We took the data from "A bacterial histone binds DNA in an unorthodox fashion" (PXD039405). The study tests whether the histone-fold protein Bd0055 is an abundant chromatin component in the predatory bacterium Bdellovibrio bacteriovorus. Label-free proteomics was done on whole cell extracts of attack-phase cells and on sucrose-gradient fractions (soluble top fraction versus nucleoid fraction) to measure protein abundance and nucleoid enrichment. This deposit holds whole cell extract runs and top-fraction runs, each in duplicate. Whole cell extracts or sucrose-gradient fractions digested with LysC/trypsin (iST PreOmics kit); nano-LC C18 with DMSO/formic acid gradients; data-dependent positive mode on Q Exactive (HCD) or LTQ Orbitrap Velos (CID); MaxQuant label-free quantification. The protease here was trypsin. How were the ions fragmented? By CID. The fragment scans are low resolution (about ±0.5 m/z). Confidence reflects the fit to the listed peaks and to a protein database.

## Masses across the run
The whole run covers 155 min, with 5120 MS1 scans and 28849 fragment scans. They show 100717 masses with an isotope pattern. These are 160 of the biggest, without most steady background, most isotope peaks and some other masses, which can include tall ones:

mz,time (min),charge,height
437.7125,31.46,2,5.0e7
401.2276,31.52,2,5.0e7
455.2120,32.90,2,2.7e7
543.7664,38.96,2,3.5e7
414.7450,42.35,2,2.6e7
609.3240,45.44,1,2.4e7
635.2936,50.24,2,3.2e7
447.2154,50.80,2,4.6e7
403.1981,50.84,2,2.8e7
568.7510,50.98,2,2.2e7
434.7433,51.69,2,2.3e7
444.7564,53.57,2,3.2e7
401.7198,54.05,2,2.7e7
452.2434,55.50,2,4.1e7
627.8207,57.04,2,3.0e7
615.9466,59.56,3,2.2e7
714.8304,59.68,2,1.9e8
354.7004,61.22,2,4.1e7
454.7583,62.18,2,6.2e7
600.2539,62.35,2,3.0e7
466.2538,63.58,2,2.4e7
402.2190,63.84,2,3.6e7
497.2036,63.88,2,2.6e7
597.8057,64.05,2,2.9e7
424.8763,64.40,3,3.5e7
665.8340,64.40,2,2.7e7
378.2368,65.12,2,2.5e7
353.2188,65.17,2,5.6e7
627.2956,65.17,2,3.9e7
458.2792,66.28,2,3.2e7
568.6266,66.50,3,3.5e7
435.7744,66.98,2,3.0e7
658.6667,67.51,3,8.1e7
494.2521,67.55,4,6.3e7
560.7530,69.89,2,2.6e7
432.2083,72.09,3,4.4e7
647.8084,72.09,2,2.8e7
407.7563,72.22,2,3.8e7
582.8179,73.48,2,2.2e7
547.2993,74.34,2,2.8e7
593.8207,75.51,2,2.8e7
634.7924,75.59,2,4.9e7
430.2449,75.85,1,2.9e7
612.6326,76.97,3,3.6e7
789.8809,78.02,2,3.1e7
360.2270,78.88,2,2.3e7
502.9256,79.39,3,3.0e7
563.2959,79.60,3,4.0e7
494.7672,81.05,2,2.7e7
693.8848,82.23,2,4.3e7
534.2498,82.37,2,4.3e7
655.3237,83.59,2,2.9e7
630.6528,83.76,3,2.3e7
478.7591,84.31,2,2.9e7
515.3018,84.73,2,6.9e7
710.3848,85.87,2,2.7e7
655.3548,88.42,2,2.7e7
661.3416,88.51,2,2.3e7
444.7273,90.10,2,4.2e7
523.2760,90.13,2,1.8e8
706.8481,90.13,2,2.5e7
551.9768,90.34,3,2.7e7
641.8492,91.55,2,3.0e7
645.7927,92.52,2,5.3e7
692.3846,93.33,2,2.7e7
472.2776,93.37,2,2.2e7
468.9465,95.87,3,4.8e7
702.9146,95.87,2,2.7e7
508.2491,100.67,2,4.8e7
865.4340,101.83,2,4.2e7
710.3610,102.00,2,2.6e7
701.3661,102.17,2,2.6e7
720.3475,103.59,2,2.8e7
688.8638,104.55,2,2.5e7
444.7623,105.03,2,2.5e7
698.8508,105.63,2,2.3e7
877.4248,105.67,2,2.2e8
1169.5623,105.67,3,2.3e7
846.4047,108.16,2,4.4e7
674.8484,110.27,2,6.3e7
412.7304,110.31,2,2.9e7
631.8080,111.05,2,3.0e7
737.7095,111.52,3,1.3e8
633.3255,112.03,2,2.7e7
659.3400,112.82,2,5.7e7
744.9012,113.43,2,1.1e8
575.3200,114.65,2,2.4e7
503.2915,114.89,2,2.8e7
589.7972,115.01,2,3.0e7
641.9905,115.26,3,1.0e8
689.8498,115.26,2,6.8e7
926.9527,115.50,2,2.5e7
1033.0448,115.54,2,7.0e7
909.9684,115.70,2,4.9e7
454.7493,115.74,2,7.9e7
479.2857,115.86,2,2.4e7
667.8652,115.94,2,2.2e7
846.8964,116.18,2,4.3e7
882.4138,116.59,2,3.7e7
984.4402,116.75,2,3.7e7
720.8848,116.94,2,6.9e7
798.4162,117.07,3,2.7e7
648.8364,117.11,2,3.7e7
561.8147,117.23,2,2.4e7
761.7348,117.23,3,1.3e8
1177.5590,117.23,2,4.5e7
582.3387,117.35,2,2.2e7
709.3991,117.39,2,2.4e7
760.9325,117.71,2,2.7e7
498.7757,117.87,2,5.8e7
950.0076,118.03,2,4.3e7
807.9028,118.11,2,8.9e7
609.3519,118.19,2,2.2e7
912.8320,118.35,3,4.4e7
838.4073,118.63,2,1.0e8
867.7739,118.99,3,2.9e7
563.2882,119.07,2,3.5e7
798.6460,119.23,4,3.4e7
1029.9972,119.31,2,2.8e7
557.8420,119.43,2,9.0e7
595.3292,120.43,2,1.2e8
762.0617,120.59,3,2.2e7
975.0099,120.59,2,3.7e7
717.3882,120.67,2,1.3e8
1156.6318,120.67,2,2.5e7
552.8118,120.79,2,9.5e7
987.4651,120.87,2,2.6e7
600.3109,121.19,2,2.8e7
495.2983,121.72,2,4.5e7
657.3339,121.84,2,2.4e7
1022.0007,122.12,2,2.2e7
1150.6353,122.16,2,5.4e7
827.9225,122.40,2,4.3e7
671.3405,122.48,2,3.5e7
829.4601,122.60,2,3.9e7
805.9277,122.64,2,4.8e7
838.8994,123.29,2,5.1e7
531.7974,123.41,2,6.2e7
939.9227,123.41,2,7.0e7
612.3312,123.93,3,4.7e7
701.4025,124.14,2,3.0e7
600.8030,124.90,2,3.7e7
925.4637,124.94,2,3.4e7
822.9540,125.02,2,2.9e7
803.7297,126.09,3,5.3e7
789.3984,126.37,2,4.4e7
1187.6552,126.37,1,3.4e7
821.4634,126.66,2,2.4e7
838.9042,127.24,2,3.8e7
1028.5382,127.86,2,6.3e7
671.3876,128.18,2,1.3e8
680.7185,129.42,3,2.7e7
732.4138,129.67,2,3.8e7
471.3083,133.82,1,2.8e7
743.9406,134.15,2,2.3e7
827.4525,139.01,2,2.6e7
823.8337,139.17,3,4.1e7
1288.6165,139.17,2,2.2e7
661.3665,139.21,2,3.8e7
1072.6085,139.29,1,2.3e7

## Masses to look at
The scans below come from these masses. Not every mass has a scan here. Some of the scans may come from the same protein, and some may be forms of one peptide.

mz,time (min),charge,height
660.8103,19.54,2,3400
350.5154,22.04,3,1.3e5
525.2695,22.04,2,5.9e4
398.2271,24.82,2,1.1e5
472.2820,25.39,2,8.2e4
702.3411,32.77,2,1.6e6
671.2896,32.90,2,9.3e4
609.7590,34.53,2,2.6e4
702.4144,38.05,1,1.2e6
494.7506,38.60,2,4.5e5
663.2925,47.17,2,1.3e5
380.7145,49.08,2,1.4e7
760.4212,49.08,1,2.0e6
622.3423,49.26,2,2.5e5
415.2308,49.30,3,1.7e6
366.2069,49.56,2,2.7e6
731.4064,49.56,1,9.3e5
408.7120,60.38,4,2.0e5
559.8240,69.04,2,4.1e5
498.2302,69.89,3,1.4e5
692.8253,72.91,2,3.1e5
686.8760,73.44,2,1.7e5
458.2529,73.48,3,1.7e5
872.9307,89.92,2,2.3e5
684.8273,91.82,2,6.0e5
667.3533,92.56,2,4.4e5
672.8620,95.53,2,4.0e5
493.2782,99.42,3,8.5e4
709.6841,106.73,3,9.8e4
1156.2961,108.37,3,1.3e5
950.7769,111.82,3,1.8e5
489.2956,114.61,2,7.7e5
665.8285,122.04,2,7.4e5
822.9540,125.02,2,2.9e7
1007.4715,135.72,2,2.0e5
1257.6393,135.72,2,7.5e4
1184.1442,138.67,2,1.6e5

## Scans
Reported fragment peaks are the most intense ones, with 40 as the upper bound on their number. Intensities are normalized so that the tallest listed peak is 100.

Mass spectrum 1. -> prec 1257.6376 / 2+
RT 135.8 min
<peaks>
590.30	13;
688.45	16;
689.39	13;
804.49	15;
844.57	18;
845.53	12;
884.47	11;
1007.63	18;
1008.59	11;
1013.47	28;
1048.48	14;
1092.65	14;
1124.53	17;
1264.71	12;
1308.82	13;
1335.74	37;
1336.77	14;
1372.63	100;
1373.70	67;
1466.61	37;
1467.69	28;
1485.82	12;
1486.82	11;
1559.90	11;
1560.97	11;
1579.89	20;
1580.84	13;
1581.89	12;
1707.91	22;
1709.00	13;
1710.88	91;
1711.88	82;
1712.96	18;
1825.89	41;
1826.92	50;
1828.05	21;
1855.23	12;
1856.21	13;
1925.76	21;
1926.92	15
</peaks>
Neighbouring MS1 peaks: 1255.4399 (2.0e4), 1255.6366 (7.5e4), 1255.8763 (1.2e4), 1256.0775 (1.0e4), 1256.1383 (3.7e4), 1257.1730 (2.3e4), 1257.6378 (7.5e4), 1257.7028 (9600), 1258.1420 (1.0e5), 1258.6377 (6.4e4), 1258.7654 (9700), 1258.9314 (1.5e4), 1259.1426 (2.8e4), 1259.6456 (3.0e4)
First choice: YDVIVVDPQLPYVELFNSTM(+15.99)R - 90%; PGQYLTFQLMAEQYGVAIETVR - 5%
What each peak is for the leading candidate: 884.47 = y7 | 1013.47 = y8 | 1372.63 = y11 | 1485.82 = y12 | 1710.88 = y14 | 1825.89 = y15 | 590.30 = b5 | 689.39 = b6 | 804.49 = b7 | 1124.53 = b10-H2O | 1373.70 = y11 iso1 | 1486.82 = y12 iso1 | 1711.88 = y14 iso1 | 1826.92 = y15 iso1

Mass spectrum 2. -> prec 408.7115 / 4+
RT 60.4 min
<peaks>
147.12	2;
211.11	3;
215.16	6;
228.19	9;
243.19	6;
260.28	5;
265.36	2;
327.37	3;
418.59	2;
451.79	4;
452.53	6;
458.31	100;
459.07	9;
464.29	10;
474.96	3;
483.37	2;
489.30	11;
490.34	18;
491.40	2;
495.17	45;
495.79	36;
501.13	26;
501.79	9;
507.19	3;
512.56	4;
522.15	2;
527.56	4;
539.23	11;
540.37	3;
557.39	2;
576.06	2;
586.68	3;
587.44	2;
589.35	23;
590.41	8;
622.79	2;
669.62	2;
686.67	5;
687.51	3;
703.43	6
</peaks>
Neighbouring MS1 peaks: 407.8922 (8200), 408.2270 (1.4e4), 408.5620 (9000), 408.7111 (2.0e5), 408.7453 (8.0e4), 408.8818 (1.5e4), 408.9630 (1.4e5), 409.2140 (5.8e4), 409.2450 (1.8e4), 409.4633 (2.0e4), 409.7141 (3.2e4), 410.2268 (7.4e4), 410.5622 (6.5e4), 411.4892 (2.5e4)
First choice: NAEDAESKRELIEK - 55%
What each peak is: 147.12 = y1 | 458.31 = y7(2+) | 501.13 = b5 or b9(2+)

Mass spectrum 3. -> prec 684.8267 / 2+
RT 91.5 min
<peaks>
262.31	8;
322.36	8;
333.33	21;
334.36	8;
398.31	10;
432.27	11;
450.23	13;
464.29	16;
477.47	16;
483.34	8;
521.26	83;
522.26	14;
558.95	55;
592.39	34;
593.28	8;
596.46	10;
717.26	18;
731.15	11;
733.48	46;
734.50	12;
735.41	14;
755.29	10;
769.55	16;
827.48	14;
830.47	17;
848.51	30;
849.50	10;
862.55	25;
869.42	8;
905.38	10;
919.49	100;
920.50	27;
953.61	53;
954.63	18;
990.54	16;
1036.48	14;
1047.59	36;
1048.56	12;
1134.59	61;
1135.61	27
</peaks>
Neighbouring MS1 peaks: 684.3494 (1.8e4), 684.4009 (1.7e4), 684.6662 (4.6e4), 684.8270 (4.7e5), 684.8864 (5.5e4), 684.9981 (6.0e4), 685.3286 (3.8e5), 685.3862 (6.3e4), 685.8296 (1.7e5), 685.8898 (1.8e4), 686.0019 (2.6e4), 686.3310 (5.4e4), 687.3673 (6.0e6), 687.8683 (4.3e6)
First choice: AYSGAGEVLGMADK - 99%
What each peak is: 262.31 = y2 | 333.33 = y3 | 464.29 = y4 | 521.26 = y5 | 733.48 = y7 | 862.55 = y8 | 919.49 = y9 | 990.54 = y10 | 1047.59 = y11 | 1134.59 = y12 | 322.36 = b3 | 450.23 = b5 | 735.41 = b8 | 848.51 = b9 | 905.38 = b10 | 1036.48 = b11 | 558.95 = y12-H2O(2+) | 432.27 = b5-H2O | 830.47 = b9-H2O | 522.26 = y5 iso1 | 734.50 = y7 iso1 | 849.50 = b9 iso1 | 920.50 = y9 iso1 | 1048.56 = y11 iso1 | 1135.61 = y12 iso1

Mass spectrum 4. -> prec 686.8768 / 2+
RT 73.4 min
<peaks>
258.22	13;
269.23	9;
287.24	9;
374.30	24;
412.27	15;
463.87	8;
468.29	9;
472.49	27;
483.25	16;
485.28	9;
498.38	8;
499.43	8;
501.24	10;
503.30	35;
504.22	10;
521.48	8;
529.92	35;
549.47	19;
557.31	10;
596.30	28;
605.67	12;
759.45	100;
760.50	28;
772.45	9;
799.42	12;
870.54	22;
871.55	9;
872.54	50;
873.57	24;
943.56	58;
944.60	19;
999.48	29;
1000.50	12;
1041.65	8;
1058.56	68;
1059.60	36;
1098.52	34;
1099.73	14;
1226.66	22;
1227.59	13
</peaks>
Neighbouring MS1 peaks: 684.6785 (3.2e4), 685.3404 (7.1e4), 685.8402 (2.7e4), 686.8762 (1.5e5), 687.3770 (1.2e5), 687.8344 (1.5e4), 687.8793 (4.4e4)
First choice: GSGIDALK(+57.02)AEVQK - 90%
What each peak is: 374.30 = y3 | 503.30 = y4 | 759.45 = y6 | 872.54 = y7 | 943.56 = y8 | 472.49 = y8(2+) | 1058.56 = y9 | 529.92 = y9(2+) | 501.24 = b6 | 799.42 = b8 | 870.54 = b9 | 999.48 = b10 | 1098.52 = b11 | 1226.66 = b12 | 258.22 = y2-NH3 | 485.28 = y4-H2O | 557.31 = y5-NH3 | 1041.65 = y9-NH3 | 412.27 = b5-H2O | 483.25 = b6-H2O | 596.30 = b7-H2O | 287.24 = a4 | 504.22 = y4 iso1 | 760.50 = y6 iso1 | 871.55 = b9 iso1 | 873.57 = y7 iso1 | 944.60 = y8 iso1 | 1000.50 = b10 iso1 | 1059.60 = y9 iso1 | 1227.59 = b12 iso1

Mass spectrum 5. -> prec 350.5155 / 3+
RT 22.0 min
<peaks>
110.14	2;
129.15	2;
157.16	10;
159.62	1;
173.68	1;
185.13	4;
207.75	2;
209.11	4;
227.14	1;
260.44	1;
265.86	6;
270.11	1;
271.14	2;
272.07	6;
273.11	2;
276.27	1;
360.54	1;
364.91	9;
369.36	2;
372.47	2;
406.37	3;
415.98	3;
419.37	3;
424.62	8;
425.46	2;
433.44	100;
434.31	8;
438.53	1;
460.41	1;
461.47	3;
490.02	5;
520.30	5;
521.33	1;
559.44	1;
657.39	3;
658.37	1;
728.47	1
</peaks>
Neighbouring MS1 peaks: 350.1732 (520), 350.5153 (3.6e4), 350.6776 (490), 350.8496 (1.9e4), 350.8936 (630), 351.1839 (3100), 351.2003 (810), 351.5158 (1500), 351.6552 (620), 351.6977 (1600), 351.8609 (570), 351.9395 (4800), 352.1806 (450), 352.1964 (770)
First choice: AIHAHNVC(+57.02)K - 99%
What each peak is: 406.37 = y3 | 520.30 = y4 | 657.39 = y5 | 364.91 = y6(2+) | 433.44 = y7(2+) | 490.02 = y8(2+) | 185.13 = b2 | 265.86 = b5(2+) | 157.16 = a2 | 110.14 = imm. H | 521.33 = y4 iso1 | 658.37 = y5 iso1

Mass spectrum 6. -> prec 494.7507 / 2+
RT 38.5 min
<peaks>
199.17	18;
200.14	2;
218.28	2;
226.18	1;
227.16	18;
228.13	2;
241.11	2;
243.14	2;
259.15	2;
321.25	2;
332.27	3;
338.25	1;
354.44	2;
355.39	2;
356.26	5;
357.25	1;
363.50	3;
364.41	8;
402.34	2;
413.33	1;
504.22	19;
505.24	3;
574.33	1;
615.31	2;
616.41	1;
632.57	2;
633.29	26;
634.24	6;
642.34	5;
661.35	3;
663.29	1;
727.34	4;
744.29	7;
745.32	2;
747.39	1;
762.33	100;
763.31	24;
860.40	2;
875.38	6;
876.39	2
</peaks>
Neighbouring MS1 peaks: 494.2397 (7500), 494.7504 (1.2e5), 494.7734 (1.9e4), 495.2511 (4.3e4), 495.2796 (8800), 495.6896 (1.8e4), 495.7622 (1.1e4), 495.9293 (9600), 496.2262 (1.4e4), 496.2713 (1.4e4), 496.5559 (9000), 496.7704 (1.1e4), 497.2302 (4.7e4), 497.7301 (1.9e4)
First choice: LIEEGDNAK - 50%; LLEEGDNAK - 50%
What each peak is for the leading candidate: 332.27 = y3 | 504.22 = y5 | 633.29 = y6 | 762.33 = y7 | 875.38 = y8 | 227.16 = b2 | 356.26 = b3 | 744.29 = y7-H2O | 199.17 = a2 | 357.25 = b3 iso1 | 505.24 = y5 iso1 | 634.24 = y6 iso1 | 763.31 = y7 iso1 | 876.39 = y8 iso1

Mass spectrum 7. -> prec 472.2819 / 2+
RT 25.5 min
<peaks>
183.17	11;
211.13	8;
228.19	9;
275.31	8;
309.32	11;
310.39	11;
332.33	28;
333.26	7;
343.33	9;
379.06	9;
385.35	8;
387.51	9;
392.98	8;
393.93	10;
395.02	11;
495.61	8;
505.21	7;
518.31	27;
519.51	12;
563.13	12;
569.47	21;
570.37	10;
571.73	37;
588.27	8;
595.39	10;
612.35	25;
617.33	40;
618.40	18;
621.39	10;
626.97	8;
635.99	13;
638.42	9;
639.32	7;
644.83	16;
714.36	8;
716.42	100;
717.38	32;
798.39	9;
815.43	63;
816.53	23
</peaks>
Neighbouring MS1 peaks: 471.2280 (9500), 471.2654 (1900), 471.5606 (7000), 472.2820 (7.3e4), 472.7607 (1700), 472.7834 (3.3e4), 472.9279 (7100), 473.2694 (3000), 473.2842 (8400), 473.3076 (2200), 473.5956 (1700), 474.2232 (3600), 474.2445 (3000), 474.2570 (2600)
First choice: KVVVADANK - 99%
What each peak is: 332.33 = y3 | 518.31 = y5 | 617.33 = y6 | 716.42 = y7 | 815.43 = y8 | 228.19 = b2 | 612.35 = b6 | 211.13 = b2-NH3 | 595.39 = b6-NH3 | 309.32 = b3-H2O or y6(2+) | 519.51 = y5 iso1 | 618.40 = y6 iso1 | 717.38 = y7 iso1 | 816.53 = y8 iso1

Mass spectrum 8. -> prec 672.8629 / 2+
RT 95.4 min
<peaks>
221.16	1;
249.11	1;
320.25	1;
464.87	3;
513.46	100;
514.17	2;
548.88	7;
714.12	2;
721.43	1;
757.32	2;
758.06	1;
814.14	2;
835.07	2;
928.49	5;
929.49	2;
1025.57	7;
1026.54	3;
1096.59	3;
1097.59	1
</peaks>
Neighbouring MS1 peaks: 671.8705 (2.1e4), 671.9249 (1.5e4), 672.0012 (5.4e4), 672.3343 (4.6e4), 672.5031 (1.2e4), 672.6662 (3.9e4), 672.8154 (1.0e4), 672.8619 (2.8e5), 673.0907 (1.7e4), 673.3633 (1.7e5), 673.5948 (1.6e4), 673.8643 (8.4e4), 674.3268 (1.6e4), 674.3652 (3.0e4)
First choice: TFAPPSEIQNLK - 90%
What each peak is: 928.49 = y8 | 464.87 = y8(2+) | 1025.57 = y9 | 513.46 = y9(2+) | 1096.59 = y10 | 548.88 = y10(2+) | 249.11 = b2 | 320.25 = b3 | 514.17 = b5 | 221.16 = a2 | 929.49 = y8 iso1 | 1026.54 = y9 iso1 | 1097.59 = y10 iso1

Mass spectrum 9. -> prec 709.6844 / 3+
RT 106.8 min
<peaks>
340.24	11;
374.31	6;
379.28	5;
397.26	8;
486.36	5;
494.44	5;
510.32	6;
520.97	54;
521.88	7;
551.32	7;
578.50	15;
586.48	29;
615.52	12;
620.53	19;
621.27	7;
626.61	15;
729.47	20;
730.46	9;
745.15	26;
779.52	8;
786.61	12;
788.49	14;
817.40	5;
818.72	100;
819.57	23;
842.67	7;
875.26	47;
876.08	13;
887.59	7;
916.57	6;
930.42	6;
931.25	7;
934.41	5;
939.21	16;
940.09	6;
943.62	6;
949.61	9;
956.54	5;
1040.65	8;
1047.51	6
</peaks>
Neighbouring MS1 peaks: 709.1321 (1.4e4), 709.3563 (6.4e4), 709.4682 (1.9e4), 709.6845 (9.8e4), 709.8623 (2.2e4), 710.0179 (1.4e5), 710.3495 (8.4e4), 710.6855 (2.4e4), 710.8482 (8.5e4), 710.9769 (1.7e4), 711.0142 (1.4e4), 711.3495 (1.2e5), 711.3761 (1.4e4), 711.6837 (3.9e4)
First choice: YSQIFM(+15.99)IGPSAHEVGVGYR - 99%
What each peak is: 551.32 = y5 | 779.52 = y7 | 916.57 = y8 | 586.48 = y11(2+) | 745.15 = y14(2+) | 818.72 = y15(2+) | 875.26 = y16(2+) | 939.21 = y17(2+) | 626.61 = y17(3+) | 379.28 = b3 | 786.61 = b6 | 956.54 = b8 | 817.40 = b15(2+)

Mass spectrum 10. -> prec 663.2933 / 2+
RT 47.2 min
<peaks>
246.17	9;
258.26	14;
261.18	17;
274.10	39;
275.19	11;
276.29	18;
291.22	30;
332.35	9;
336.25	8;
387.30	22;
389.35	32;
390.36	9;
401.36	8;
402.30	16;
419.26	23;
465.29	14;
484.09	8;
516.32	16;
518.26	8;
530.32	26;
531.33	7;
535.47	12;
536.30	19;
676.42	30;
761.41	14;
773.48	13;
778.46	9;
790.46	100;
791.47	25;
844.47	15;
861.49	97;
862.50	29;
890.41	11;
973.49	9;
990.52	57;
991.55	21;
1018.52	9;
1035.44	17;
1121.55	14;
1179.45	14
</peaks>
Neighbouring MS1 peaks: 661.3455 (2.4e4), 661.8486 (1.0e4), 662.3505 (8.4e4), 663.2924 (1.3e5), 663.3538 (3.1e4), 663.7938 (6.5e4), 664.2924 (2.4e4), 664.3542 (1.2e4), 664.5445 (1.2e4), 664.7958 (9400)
First choice: GFMEANQEQGSK - 99%
What each peak is: 291.22 = y3 | 419.26 = y4 | 676.42 = y6 | 790.46 = y7 | 861.49 = y8 | 990.52 = y9 | 1121.55 = y10 | 336.25 = b3 | 465.29 = b4 | 536.30 = b5 | 778.46 = b7 | 1035.44 = b9 | 1179.45 = b11 | 401.36 = y4-H2O | 402.30 = y4-NH3 | 530.32 = y5-H2O | 773.48 = y7-NH3 | 844.47 = y8-NH3 | 973.49 = y9-NH3 | 518.26 = b5-H2O | 761.41 = b7-NH3 | 890.41 = b8-NH3 | 1018.52 = b9-NH3 | 791.47 = y7 iso1 | 862.50 = y8 iso1 | 991.55 = y9 iso1

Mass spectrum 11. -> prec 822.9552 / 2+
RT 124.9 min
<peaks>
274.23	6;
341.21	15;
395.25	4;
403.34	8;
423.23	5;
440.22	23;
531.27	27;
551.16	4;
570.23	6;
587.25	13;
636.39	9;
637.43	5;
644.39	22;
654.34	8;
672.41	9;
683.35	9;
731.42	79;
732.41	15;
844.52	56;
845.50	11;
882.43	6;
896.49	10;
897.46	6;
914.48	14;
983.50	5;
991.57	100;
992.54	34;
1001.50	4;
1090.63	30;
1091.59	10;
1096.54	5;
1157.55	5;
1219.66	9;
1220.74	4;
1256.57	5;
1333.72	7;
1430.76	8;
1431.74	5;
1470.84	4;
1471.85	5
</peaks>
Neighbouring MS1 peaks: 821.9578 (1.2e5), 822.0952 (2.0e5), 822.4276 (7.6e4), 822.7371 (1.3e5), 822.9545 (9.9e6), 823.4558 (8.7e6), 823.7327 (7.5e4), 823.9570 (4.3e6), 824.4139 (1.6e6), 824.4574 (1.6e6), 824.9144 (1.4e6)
First choice: LTPNEVFLSIQEVR - 99%
What each peak is: 274.23 = y2 | 403.34 = y3 | 531.27 = y4 | 644.39 = y5 | 731.42 = y6 | 844.52 = y7 | 423.23 = y7(2+) | 991.57 = y8 | 1090.63 = y9 | 1219.66 = y10 | 1333.72 = y11 | 1430.76 = y12 | 654.34 = b6 | 914.48 = b8 | 1001.50 = b9 | 1470.84 = b13 | 636.39 = b6-H2O | 896.49 = b8-H2O | 983.50 = b9-H2O | 1096.54 = b10-H2O | 732.41 = y6 iso1 | 845.50 = y7 iso1 | 992.54 = y8 iso1 | 1091.59 = y9 iso1 | 1220.74 = y10 iso1 | 1431.74 = y12 iso1

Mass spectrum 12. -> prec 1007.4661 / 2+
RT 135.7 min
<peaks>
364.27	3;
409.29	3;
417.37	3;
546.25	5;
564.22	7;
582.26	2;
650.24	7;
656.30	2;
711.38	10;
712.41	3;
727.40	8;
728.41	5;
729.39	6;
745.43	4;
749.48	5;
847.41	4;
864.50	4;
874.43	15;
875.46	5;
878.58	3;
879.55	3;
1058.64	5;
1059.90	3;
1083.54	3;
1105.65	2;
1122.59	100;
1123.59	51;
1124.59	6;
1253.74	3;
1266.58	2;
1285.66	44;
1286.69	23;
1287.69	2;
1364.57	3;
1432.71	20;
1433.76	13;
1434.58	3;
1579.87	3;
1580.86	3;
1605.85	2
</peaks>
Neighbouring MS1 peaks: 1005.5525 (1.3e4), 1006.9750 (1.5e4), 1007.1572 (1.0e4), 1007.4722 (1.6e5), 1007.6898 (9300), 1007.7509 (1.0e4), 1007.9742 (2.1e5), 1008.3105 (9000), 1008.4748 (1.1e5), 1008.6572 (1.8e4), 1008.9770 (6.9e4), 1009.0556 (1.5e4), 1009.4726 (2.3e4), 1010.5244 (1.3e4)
First choice: EAFSFFYPFEVQIM(+15.99)DK - 99%
What each peak is: 409.29 = y3 | 650.24 = y5 | 749.48 = y6 | 878.58 = y7 | 1122.59 = y9 | 1285.66 = y10 | 1432.71 = y11 | 1579.87 = y12 | 582.26 = b5 | 729.39 = b6 | 1364.57 = b11 | 1605.85 = b13 | 1105.65 = y9-NH3 | 564.22 = b5-H2O | 711.38 = b6-H2O | 874.43 = b7-H2O | 864.50 = a7 | 712.41 = b6-H2O iso1 | 875.46 = b7-H2O iso1 | 1123.59 = y9 iso1 | 1286.69 = y10 iso1 | 1433.76 = y11 iso1 | 1580.86 = y12 iso1

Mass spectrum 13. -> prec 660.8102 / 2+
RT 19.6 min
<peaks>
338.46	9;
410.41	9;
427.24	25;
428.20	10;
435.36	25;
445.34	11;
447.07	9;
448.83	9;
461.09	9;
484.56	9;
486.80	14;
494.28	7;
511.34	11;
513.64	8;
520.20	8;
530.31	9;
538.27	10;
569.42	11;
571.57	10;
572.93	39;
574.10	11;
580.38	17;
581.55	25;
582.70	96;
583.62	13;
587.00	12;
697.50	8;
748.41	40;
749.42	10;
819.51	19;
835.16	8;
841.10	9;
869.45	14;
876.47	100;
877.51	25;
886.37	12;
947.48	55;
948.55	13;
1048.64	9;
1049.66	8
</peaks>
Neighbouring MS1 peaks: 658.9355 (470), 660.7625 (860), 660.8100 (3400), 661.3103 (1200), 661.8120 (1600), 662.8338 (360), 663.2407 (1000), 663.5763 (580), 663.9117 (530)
First choice: TGNTAGANAQSSNK - 99%
What each peak is: 435.36 = y4 | 748.41 = y7 | 819.51 = y8 | 410.41 = y8(2+) | 876.47 = y9 | 947.48 = y10 | 1048.64 = y11 | 445.34 = b5 | 886.37 = b10 | 427.24 = b5-H2O | 869.45 = b10-NH3 | 749.42 = y7 iso1 | 877.51 = y9 iso1 | 948.55 = y10 iso1

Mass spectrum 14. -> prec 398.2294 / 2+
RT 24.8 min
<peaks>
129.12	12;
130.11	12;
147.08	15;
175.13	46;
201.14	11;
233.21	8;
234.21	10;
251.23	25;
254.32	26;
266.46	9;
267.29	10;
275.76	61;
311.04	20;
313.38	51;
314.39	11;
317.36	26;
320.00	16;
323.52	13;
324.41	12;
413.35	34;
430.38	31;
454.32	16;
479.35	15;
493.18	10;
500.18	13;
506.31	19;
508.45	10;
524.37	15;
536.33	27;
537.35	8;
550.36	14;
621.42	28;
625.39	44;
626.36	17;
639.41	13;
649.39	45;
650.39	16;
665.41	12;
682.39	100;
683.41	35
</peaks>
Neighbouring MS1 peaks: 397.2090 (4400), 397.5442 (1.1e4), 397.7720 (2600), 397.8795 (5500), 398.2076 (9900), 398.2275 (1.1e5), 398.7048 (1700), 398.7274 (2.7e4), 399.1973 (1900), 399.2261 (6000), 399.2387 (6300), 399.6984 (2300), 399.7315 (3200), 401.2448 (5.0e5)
First choice: LGGNHGIK - 99%
What each peak is: 147.08 = y1 | 317.36 = y3 | 454.32 = y4 | 625.39 = y6 | 313.38 = y6(2+) | 682.39 = y7 | 479.35 = b5 | 536.33 = b6 | 649.39 = b7 | 129.12 = y1-H2O | 130.11 = y1-NH3 | 665.41 = y7-NH3 | 621.42 = a7 | 537.35 = b6 iso1 | 626.36 = y6 iso1 | 650.39 = b7 iso1 | 683.41 = y7 iso1

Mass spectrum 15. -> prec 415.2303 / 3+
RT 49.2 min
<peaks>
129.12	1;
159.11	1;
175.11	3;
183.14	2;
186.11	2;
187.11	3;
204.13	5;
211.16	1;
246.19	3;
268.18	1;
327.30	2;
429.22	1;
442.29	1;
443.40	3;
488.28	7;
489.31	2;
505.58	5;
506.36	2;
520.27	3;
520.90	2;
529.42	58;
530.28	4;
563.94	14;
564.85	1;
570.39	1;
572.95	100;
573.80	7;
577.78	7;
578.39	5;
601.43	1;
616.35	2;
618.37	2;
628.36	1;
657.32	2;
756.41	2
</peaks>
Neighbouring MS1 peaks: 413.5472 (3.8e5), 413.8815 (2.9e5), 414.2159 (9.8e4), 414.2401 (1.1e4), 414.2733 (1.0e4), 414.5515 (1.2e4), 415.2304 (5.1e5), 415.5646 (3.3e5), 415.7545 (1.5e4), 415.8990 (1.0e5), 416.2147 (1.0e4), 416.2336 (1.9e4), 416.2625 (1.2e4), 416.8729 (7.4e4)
First choice: VSGRLDGAEIAR - 99%
What each peak is: 175.11 = y1 | 246.19 = y2 | 488.28 = y4 | 616.35 = y6 | 529.42 = y10(2+) | 572.95 = y11(2+) | 187.11 = b2 | 628.36 = b6 | 756.41 = b8 | 443.40 = b9(2+) | 520.27 = y10-H2O(2+) | 563.94 = y11-H2O(2+) | 489.31 = y4 iso1

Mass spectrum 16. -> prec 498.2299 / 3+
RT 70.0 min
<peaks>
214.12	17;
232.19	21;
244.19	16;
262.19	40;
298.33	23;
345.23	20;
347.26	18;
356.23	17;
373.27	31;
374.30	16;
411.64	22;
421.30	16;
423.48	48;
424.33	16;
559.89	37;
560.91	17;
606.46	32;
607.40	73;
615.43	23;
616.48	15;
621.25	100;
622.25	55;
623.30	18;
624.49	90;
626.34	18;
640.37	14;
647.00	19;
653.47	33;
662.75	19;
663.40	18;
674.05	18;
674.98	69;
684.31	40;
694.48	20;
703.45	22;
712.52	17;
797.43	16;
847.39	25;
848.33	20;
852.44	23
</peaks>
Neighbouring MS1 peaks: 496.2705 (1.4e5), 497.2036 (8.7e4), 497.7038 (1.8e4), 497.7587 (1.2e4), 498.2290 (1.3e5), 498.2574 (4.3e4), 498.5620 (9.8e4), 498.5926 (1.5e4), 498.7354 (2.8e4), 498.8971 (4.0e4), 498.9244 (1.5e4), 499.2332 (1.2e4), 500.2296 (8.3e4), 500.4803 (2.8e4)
First choice: SGTEAHAWYLDDK - 80%
What each peak is: 262.19 = y2 | 653.47 = y5 | 559.89 = y9(2+) | 624.49 = y10(2+) | 674.98 = y11(2+) | 703.45 = y12(2+) | 674.05 = b12(2+) | 244.19 = y2-H2O | 615.43 = y10-H2O(2+) | 694.48 = y12-H2O(2+) | 607.40 = b11-H2O(2+)

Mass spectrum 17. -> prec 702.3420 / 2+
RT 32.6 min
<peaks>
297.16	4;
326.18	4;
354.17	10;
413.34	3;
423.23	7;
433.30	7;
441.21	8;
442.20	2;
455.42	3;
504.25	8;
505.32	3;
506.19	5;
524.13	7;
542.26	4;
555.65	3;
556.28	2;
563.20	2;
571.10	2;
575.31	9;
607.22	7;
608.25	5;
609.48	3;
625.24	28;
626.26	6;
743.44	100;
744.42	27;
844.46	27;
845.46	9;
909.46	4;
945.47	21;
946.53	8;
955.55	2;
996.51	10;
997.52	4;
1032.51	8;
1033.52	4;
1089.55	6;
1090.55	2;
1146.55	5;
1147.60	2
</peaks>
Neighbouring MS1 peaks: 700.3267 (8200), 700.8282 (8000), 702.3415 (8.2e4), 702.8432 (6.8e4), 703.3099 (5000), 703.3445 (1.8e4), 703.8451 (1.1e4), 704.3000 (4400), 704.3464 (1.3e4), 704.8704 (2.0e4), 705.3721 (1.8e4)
First choice: none found

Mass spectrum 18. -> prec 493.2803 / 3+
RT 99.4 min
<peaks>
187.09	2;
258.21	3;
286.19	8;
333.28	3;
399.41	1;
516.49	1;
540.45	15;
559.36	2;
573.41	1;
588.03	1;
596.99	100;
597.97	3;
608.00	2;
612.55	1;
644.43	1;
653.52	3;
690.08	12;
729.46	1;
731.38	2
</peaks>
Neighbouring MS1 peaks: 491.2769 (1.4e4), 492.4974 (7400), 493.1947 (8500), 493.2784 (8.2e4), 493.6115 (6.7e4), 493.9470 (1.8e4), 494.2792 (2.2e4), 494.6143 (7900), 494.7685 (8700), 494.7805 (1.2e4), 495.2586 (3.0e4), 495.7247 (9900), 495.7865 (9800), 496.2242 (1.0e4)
First choice: VWIYK(+57.02)GDILSAR - 75%
What each peak is: 333.28 = y3 | 540.45 = y9(2+) | 596.99 = y10(2+) | 690.08 = y11(2+) | 286.19 = b2 | 258.21 = a2

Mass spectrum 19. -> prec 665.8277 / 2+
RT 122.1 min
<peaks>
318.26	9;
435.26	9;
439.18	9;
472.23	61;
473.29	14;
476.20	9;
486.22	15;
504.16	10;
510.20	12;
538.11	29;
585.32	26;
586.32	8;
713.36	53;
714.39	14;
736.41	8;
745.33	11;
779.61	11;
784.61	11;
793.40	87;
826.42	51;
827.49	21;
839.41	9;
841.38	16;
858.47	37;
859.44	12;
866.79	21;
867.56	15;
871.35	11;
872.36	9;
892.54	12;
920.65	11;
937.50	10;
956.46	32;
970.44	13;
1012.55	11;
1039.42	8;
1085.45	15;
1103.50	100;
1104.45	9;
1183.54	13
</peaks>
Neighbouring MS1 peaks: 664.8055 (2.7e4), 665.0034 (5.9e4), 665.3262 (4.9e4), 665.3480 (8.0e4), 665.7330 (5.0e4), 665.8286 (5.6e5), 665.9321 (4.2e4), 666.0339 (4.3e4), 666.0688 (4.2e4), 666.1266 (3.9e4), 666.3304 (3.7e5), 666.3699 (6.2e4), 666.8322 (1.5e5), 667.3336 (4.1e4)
First choice: NIFDQDYFIR - 90%
What each peak is: 435.26 = y3 | 713.36 = y5 | 841.38 = y6 | 956.46 = y7 | 1103.50 = y8 | 1085.45 = y8-H2O | 472.23 = b4-H2O | 714.39 = y5 iso1 | 1104.45 = y8 iso1

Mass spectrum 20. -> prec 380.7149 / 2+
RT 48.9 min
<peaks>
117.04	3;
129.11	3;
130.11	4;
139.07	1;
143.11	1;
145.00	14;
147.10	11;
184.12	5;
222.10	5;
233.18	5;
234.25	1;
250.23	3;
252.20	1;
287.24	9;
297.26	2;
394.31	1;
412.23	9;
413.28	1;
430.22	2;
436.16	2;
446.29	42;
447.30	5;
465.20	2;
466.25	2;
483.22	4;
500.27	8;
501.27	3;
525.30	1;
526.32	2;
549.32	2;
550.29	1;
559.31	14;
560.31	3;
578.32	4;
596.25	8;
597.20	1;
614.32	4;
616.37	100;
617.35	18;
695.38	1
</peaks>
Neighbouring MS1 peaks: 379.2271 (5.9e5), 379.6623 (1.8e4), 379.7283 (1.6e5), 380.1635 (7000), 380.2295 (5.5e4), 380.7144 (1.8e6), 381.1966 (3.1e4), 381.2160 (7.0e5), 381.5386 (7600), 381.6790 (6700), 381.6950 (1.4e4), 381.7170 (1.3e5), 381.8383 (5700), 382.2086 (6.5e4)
Relative to scan 4, this peptide measures about 612.32 Da lighter. The peaks in common include scan 4's b6. Moved by the same mass: scan 4's b12 to 614.32 (b7 here), y6 to 147.10 (y1 here), y9 to 446.29 (y4 here).
First choice: GSGIDALK - 99%
What each peak is: 147.10 = y1 | 446.29 = y4 | 559.31 = y5 | 616.37 = y6 | 145.00 = b2 | 430.22 = b5 | 501.27 = b6 | 614.32 = b7 | 129.11 = y1-H2O | 130.11 = y1-NH3 | 184.12 = b3-H2O | 412.23 = b5-H2O | 483.22 = b6-H2O | 596.25 = b7-H2O | 117.04 = a2 | 287.24 = a4 | 413.28 = b5-H2O iso1 | 447.30 = y4 iso1 | 560.31 = y5 iso1 | 597.20 = b7-H2O iso1 | 617.35 = y6 iso1

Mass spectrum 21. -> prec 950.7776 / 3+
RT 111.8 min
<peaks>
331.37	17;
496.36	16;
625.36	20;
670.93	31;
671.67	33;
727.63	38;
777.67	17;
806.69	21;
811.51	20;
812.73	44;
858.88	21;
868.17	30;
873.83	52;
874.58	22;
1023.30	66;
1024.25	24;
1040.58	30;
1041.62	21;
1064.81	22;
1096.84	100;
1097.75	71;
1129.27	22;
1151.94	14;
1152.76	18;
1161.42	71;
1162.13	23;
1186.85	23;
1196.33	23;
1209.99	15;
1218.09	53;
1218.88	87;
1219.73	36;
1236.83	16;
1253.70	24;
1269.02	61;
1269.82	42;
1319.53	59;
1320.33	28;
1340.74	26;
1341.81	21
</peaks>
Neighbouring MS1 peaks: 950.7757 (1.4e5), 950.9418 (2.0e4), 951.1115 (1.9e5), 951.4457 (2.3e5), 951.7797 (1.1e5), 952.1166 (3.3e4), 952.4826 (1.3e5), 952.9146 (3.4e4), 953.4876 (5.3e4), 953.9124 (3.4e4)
First choice: VNTTNEM(+15.99)DTEM(+15.99)VISGGVTQHVEDLAK - 99%
What each peak is: 331.37 = y3 | 811.51 = y7 | 1040.58 = y9 | 1253.70 = y12 | 1340.74 = y13 | 670.93 = y13(2+) | 727.63 = y14(2+) | 1023.30 = y19(2+) | 1096.84 = y20(2+) | 1161.42 = y21(2+) | 1218.09 = y22(2+) | 812.73 = y22(3+) | 1269.02 = y23(2+) | 1319.53 = y24(2+) | 1041.62 = y9 iso1 | 1341.81 = y13 iso1

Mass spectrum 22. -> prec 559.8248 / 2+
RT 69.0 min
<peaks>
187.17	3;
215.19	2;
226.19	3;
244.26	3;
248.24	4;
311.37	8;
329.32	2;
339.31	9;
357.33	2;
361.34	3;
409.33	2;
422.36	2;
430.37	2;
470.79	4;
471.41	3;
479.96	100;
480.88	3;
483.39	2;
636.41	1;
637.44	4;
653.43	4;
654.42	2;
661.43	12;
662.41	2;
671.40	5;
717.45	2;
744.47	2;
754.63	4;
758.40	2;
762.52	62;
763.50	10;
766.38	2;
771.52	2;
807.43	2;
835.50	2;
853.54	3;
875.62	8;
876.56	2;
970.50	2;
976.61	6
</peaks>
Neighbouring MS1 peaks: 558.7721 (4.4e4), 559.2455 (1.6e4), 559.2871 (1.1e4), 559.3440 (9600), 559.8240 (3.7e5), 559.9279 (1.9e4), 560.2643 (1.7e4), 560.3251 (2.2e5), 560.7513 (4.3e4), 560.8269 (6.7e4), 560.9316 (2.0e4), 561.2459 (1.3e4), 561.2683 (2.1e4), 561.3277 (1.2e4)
First choice: AATITNVSLTK - 99%
What each peak is: 248.24 = y2 | 361.34 = y3 | 661.43 = y6 | 762.52 = y7 | 875.62 = y8 | 976.61 = y9 | 244.26 = b3 | 357.33 = b4 | 671.40 = b7 | 744.47 = y7-H2O | 479.96 = y9-H2O(2+) | 226.19 = b3-H2O | 339.31 = b4-H2O | 653.43 = b7-H2O | 853.54 = b9-H2O | 662.41 = y6 iso1 | 763.50 = y7 iso1 | 876.56 = y8 iso1

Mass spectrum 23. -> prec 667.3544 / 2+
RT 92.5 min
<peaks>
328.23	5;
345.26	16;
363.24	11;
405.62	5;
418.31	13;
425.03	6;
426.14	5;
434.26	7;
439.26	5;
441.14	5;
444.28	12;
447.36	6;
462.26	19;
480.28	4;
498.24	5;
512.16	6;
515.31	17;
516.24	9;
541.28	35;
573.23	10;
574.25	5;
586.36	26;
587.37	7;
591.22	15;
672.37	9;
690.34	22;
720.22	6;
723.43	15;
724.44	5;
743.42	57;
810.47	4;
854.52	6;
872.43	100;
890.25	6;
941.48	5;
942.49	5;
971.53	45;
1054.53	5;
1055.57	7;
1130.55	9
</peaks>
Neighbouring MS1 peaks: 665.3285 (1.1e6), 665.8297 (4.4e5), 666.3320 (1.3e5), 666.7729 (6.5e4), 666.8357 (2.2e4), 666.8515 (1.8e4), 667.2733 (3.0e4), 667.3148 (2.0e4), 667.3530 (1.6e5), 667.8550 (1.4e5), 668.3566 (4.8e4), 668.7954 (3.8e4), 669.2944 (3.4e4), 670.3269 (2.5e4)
First choice: FSQVEVPETLGK - 99%
What each peak is: 418.31 = y4 | 743.42 = y7 | 872.43 = y8 | 971.53 = y9 | 363.24 = b3 | 462.26 = b4 | 591.22 = b5 | 690.34 = b6 | 1130.55 = b10 | 854.52 = y8-H2O | 541.28 = y10-H2O(2+) | 345.26 = b3-H2O | 444.28 = b4-H2O | 573.23 = b5-H2O | 672.37 = b6-H2O | 434.26 = a4

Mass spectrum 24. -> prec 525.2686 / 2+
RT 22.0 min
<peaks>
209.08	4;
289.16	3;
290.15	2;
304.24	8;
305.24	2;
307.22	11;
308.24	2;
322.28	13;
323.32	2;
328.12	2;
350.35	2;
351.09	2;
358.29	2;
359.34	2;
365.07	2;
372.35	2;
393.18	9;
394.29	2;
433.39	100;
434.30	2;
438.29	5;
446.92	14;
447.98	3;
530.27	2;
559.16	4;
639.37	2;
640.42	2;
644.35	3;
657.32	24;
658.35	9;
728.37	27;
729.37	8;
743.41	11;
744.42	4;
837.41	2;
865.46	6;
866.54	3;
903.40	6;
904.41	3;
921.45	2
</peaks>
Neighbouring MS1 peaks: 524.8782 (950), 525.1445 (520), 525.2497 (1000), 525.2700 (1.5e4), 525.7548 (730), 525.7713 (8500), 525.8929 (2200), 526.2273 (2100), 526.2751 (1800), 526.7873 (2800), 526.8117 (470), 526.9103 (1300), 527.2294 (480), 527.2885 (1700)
First choice: AIHAHNVC(+57.02)K - 99%
What each peak is: 307.22 = y2 | 657.32 = y5 | 728.37 = y6 | 865.46 = y7 | 433.39 = y7(2+) | 322.28 = b3 | 393.18 = b4 | 530.27 = b5 | 644.35 = b6 | 743.41 = b7 | 903.40 = b8 | 289.16 = y2-H2O | 304.24 = b3-H2O | 394.29 = b4 iso1 | 658.35 = y5 iso1 | 729.37 = y6 iso1 | 744.42 = b7 iso1 | 866.54 = y7 iso1 | 904.41 = b8 iso1

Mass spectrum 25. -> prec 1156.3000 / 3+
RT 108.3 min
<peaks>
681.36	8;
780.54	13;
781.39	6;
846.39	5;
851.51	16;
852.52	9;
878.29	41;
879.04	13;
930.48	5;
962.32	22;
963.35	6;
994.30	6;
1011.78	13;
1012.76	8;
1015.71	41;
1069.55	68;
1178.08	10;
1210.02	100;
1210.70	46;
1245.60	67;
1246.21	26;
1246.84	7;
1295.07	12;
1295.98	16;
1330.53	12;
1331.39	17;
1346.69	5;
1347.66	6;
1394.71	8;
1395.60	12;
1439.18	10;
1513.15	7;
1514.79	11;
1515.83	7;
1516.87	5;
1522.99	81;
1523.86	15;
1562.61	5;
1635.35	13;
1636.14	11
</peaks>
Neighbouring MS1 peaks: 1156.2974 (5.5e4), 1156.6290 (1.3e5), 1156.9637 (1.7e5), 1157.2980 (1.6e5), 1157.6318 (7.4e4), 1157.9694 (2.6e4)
First choice: VVPGAPASEAVAPVAEVPAPPPPKPEPSM(+15.99)PPAAVVK - 90%
What each peak is: 681.36 = y7 | 878.29 = y17(2+) | 962.32 = y19(2+) | 1011.78 = y20(2+) | 1210.02 = y24(2+) | 1295.07 = y26(2+) | 1330.53 = y27(2+) | 1394.71 = y28(2+) | 930.48 = y28(3+) | 1635.35 = y34(2+) | 851.51 = a10 | 1245.60 = b14 or y25(2+)

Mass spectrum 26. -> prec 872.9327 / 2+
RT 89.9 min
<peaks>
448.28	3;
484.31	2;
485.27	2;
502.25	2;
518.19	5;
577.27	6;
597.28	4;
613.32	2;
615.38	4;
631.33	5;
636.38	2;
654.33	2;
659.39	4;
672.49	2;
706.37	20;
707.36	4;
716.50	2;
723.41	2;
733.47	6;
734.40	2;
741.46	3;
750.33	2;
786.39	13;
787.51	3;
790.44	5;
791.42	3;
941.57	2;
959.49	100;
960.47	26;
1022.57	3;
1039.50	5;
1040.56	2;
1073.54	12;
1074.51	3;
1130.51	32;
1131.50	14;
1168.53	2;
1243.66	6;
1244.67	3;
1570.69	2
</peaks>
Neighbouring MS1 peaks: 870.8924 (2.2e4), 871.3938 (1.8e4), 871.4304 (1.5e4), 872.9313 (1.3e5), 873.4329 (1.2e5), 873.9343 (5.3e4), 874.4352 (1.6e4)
First choice: VVDSTLGNPGVEEC(+57.02)IR - 99%
What each peak is: 448.28 = y3 | 577.27 = y4 | 706.37 = y5 | 959.49 = y8 | 1073.54 = y9 | 1130.51 = y10 | 1243.66 = y11 | 716.50 = y13(2+) | 502.25 = b5 | 615.38 = b6 | 672.49 = b7 | 786.39 = b8 | 1039.50 = b11 | 1168.53 = b12 | 1570.69 = b15 | 941.57 = y8-H2O | 484.31 = b5-H2O | 597.28 = b6-H2O | 654.33 = b7-H2O | 1022.57 = b11-NH3 | 707.36 = y5 iso1 | 787.51 = b8 iso1 | 960.47 = y8 iso1 | 1040.56 = b11 iso1 | 1074.51 = y9 iso1 | 1131.50 = y10 iso1 | 1244.67 = y11 iso1

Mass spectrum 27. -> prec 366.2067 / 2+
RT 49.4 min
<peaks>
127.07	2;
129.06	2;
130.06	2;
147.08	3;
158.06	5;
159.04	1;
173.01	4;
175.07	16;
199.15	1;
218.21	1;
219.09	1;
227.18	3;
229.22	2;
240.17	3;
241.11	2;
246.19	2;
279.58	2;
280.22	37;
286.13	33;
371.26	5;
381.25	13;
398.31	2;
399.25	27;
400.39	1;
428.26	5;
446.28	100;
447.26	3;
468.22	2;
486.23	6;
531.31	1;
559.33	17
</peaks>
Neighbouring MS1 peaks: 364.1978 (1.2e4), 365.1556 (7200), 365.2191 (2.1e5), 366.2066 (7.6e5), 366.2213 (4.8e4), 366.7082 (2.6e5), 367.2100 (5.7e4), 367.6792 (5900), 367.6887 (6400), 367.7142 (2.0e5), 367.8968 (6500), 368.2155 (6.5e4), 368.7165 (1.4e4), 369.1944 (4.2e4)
First choice: GDILSAR - 98%
What each peak is: 175.07 = y1 | 246.19 = y2 | 446.28 = y4 | 559.33 = y5 | 280.22 = y5(2+) | 173.01 = b2 | 286.13 = b3 | 399.25 = b4 | 486.23 = b5 | 158.06 = y1-NH3 | 428.26 = y4-H2O | 381.25 = b4-H2O | 468.22 = b5-H2O | 371.26 = a4 | 400.39 = b4 iso1 | 447.26 = y4 iso1

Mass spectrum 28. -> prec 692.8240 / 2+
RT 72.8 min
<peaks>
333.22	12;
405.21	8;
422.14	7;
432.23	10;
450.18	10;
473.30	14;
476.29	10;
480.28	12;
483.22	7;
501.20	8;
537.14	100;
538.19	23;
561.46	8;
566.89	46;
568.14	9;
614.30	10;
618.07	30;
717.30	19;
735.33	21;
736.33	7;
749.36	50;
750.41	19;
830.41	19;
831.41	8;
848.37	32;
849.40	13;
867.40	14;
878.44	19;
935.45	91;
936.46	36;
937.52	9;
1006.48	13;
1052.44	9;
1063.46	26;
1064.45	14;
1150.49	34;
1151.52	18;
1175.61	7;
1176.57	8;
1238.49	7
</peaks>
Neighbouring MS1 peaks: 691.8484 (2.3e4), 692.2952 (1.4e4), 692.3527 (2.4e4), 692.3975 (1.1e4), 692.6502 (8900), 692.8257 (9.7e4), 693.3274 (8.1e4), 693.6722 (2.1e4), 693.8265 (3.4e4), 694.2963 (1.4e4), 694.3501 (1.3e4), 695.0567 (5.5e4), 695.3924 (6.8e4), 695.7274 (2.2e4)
Against scan 3, this peptide measures about 15.99 Da heavier. Recurring here: that scan's b5, b8, b9 and y3. Shifted by that mass: scan 3's b11 to 1052.44, y4 to 480.28, y5 to 537.14, y7 to 749.36, y8 to 878.44.
First choice: AYSGAGEVLGM(+15.99)ADK - 99%
What each peak is: 333.22 = y3 | 480.28 = y4 | 537.14 = y5 | 749.36 = y7 | 878.44 = y8 | 935.45 = y9 | 1006.48 = y10 | 1063.46 = y11 | 1150.49 = y12 | 450.18 = b5 | 735.33 = b8 | 848.37 = b9 | 1052.44 = b11 | 1238.49 = b13 | 566.89 = y12-H2O(2+) | 432.23 = b5-H2O | 717.30 = b8-H2O | 830.41 = b9-H2O | 422.14 = a5 | 538.19 = y5 iso1 | 736.33 = b8 iso1 | 750.41 = y7 iso1 | 831.41 = b9-H2O iso1 | 849.40 = b9 iso1 | 936.46 = y9 iso1 | 1064.45 = y11 iso1 | 1151.52 = y12 iso1

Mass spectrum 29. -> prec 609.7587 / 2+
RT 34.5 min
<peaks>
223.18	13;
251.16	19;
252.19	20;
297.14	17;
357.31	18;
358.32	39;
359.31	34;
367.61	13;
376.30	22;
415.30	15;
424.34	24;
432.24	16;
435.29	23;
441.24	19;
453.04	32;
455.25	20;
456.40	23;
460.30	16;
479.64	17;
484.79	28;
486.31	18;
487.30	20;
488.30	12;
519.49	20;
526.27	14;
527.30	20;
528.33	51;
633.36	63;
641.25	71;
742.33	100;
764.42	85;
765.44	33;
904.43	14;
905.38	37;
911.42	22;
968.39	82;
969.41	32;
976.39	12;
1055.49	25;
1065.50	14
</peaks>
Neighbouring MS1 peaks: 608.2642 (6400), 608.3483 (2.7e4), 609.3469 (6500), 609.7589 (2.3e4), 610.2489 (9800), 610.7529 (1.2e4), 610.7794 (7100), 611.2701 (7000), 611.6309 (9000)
First choice: YSGM(+15.99)MEQTGAK - 98%
What each peak is: 376.30 = y4 | 633.36 = y6 | 764.42 = y7 | 911.42 = y8 | 456.40 = y8(2+) | 968.39 = y9 | 484.79 = y9(2+) | 1055.49 = y10 | 528.33 = y10(2+) | 251.16 = b2 | 455.25 = b4 | 486.31 = y5-H2O | 487.30 = y5-NH3 | 223.18 = a2 | 765.44 = y7 iso1 | 969.41 = y9 iso1

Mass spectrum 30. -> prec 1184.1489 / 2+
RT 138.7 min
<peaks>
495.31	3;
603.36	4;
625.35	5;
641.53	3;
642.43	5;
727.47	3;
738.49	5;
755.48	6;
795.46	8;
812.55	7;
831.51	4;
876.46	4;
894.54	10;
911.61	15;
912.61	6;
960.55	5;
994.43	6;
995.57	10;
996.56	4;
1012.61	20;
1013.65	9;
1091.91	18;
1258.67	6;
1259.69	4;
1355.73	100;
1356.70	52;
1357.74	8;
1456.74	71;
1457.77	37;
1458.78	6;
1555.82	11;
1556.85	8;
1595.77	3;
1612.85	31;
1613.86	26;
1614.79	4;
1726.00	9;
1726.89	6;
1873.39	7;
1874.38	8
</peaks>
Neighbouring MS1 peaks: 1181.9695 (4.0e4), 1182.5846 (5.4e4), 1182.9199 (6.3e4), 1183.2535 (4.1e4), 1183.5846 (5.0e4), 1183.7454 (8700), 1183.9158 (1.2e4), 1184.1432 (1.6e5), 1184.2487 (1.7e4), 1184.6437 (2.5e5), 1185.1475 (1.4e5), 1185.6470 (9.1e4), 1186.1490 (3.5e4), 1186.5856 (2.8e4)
First choice: NAPIVFLGVTPGQIEDLELWR - 90%
What each peak is: 603.36 = y4 | 831.51 = y6 | 960.55 = y7 | 1258.67 = y10 | 1355.73 = y11 | 1456.74 = y12 | 1555.82 = y13 | 1612.85 = y14 | 1726.00 = y15 | 1091.91 = y19(2+) | 495.31 = b5 | 642.43 = b6 | 755.48 = b7 | 812.55 = b8 | 911.61 = b9 | 1012.61 = b10 | 1595.77 = y14-NH3 | 625.35 = b6-NH3 | 738.49 = b7-NH3 | 795.46 = b8-NH3 | 894.54 = b9-NH3 | 995.57 = b10-NH3 | 727.47 = a7 | 912.61 = b9 iso1 | 996.56 = b10-NH3 iso1 | 1013.65 = b10 iso1 | 1259.69 = y10 iso1 | 1356.70 = y11 iso1 | 1457.77 = y12 iso1 | 1556.85 = y13 iso1 | 1613.86 = y14 iso1 | 1726.89 = y15 iso1

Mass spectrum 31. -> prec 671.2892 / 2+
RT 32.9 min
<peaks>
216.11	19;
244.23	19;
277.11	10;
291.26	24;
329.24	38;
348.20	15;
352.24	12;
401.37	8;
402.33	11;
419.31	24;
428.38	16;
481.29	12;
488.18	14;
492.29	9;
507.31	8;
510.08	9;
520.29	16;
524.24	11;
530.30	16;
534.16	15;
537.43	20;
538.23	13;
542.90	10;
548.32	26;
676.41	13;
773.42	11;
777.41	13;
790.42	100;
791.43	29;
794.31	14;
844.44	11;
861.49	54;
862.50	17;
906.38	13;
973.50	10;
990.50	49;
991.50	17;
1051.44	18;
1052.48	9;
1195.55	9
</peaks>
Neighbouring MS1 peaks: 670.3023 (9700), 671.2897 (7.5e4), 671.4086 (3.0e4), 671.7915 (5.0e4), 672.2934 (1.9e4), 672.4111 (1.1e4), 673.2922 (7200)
Relative to scan 10, this peptide measures about 15.99 Da heavier. Recurring here: that scan's y3, y4, y6, y7, y8 and y9. Moved by the same mass: that scan's b3 to 352.24, b4 to 481.29, b7 to 794.31, b9 to 1051.44, b11 to 1195.55.
First choice: GFM(+15.99)EANQEQGSK - 99%
What each peak is: 291.26 = y3 | 419.31 = y4 | 548.32 = y5 | 676.41 = y6 | 790.42 = y7 | 861.49 = y8 | 990.50 = y9 | 352.24 = b3 | 481.29 = b4 | 794.31 = b7 | 1051.44 = b9 | 1195.55 = b11 | 216.11 = y2-H2O | 401.37 = y4-H2O | 402.33 = y4-NH3 | 530.30 = y5-H2O | 773.42 = y7-NH3 | 844.44 = y8-NH3 | 973.50 = y9-NH3 | 534.16 = b5-H2O | 777.41 = b7-NH3 | 906.38 = b8-NH3 | 524.24 = a5 | 791.43 = y7 iso1 | 862.50 = y8 iso1 | 991.50 = y9 iso1 | 1052.48 = b9 iso1

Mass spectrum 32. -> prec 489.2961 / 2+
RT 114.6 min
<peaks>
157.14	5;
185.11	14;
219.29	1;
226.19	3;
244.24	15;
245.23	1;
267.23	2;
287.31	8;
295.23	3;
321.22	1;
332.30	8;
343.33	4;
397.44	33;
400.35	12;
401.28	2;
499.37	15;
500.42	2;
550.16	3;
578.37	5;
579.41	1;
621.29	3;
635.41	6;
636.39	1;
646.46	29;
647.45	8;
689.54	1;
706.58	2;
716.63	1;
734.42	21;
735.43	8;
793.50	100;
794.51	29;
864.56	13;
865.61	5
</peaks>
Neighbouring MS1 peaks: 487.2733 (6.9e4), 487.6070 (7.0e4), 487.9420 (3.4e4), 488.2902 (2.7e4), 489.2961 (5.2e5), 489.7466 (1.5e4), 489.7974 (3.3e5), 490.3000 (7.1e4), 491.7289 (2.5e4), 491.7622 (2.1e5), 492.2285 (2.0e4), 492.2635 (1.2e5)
First choice: IAFFVGVPK - 99%
What each peak is: 244.24 = y2 | 343.33 = y3 | 400.35 = y4 | 499.37 = y5 | 646.46 = y6 | 793.50 = y7 | 397.44 = y7(2+) | 864.56 = y8 | 185.11 = b2 | 332.30 = b3 | 578.37 = b5 | 635.41 = b6 | 734.42 = b7 | 226.19 = y2-H2O | 157.14 = a2 | 706.58 = a7 | 401.28 = y4 iso1 | 500.42 = y5 iso1 | 579.41 = b5 iso1 | 636.39 = b6 iso1 | 647.45 = y6 iso1 | 735.43 = b7 iso1 | 794.51 = y7 iso1 | 865.61 = y8 iso1

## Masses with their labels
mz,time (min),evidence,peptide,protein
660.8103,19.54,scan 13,TGNTAGANAQSSNK,Hypothetical abductin-like protein (Q6MPL5)
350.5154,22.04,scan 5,AIHAHNVC(+57.02)K,Fibrinogen C-terminal domain-containing protein (Q6MK33)
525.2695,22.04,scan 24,AIHAHNVC(+57.02)K,Fibrinogen C-terminal domain-containing protein (Q6MK33)
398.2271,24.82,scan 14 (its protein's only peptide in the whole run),LGGNHGIK,moxR (rests on one peptide)
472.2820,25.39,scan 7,KVVVADANK,Hypothetical abductin-like protein (Q6MPL5)
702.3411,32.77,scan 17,unknown,-
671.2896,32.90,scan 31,GFM(+15.99)EANQEQGSK,Uncharacterized protein (Q6MHI4)
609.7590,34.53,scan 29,YSGM(+15.99)MEQTGAK,Uncharacterized protein (Q6MHI4)
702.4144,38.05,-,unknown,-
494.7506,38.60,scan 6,LIEEGDNAK (I or L uncertain),TIGR04552 family protein (Q6MM05)
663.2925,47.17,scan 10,GFMEANQEQGSK,Uncharacterized protein (Q6MHI4)
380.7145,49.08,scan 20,GSGIDALK,rpsC
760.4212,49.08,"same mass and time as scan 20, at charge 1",GSGIDALK,rpsC
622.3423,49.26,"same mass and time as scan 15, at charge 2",VSGRLDGAEIAR,rpsC
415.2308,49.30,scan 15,VSGRLDGAEIAR,rpsC
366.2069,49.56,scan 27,GDILSAR,rpsC
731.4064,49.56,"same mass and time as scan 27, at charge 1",GDILSAR,rpsC
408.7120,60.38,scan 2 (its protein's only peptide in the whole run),NAEDAESKRELIEK (uncertain),"Peptidyl-prolyl cis-trans isomerase (A0AAQ1P0Z3), if the peptide is right (rests on one peptide)"
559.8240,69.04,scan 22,AATITNVSLTK,Fibrinogen C-terminal domain-containing protein (Q6MK33)
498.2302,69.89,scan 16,SGTEAHAWYLDDK (uncertain),"fecA, if the peptide is right"
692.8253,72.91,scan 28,AYSGAGEVLGM(+15.99)ADK,Hypothetical abductin-like protein (Q6MPL5)
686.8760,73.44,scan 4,GSGIDALK(+57.02)AEVQK,rpsC
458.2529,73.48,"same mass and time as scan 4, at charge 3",GSGIDALK(+57.02)AEVQK,rpsC
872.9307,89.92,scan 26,VVDSTLGNPGVEEC(+57.02)IR,Hypothetical abductin-like protein (Q6MPL5)
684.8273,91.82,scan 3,AYSGAGEVLGMADK,Hypothetical abductin-like protein (Q6MPL5)
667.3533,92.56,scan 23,FSQVEVPETLGK,Uncharacterized protein (Q6MHI4)
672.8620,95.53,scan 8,TFAPPSEIQNLK,Hypothetical abductin-like protein (Q6MPL5)
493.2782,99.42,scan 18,VWIYK(+57.02)GDILSAR (uncertain),"rpsC, if the peptide is right"
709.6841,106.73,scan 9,YSQIFM(+15.99)IGPSAHEVGVGYR,fecA
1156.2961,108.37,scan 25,VVPGAPASEAVAPVAEVPAPPPPKPEPSM(+15.99)PPAAVVK,Hypothetical abductin-like protein (Q6MPL5)
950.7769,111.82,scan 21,VNTTNEM(+15.99)DTEM(+15.99)VISGGVTQHVEDLAK,Hypothetical abductin-like protein (Q6MPL5)
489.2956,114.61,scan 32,IAFFVGVPK,Hypothetical abductin-like protein (Q6MPL5)
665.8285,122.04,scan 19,NIFDQDYFIR,fecA
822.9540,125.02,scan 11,LTPNEVFLSIQEVR,rpsC
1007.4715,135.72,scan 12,EAFSFFYPFEVQIM(+15.99)DK,TIGR04552 family protein (Q6MM05)
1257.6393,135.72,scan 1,YDVIVVDPQLPYVELFNSTM(+15.99)R,Uncharacterized protein (Q6MHI4)
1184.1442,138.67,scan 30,NAPIVFLGVTPGQIEDLELWR,Uncharacterized protein (Q6MHI4)

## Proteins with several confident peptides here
- Scans 1, 10, 23, 29, 30 and 31: 5 peptides of Uncharacterized protein (Bd3558, Q6MHI4). These scans cover residues 35-46, 58-111 and 221-231 of its 244 residues.
- Scans 3, 7, 8, 13, 21, 25, 26, 28 and 32: 8 peptides of Hypothetical abductin-like protein (Bd0834, Q6MPL5). These scans cover residues 93-101, 104-139, 193-204, 269-294, 426-434, 482-495, 518-531 and 662-677 of its 707 residues.
- Scans 4, 11, 15, 20 and 27: 5 peptides of Small ribosomal subunit protein uS3 (rpsC, Q6MJ20). These scans cover residues 81-107, 153-164 and 205-211 of its 221 residues. Scan 18 may belong here too.
- Scans 5, 22 and 24: 2 peptides of Fibrinogen C-terminal domain-containing protein (Bd2581, Q6MK33). These scans cover residues 36-44 and 70-80 of its 475 residues.
- Scans 6 and 12: 2 peptides of TIGR04552 family protein (Bd1843, Q6MM05). These scans cover residues 276-284 and 317-332 of its 365 residues.
- Scans 9 and 19: 2 peptides of Fe(3+) dicitrate transport protein FecA (fecA, P13036, Escherichia coli). These scans cover residues 424-442 and 740-749 of its 774 residues. Scan 16 may belong here too.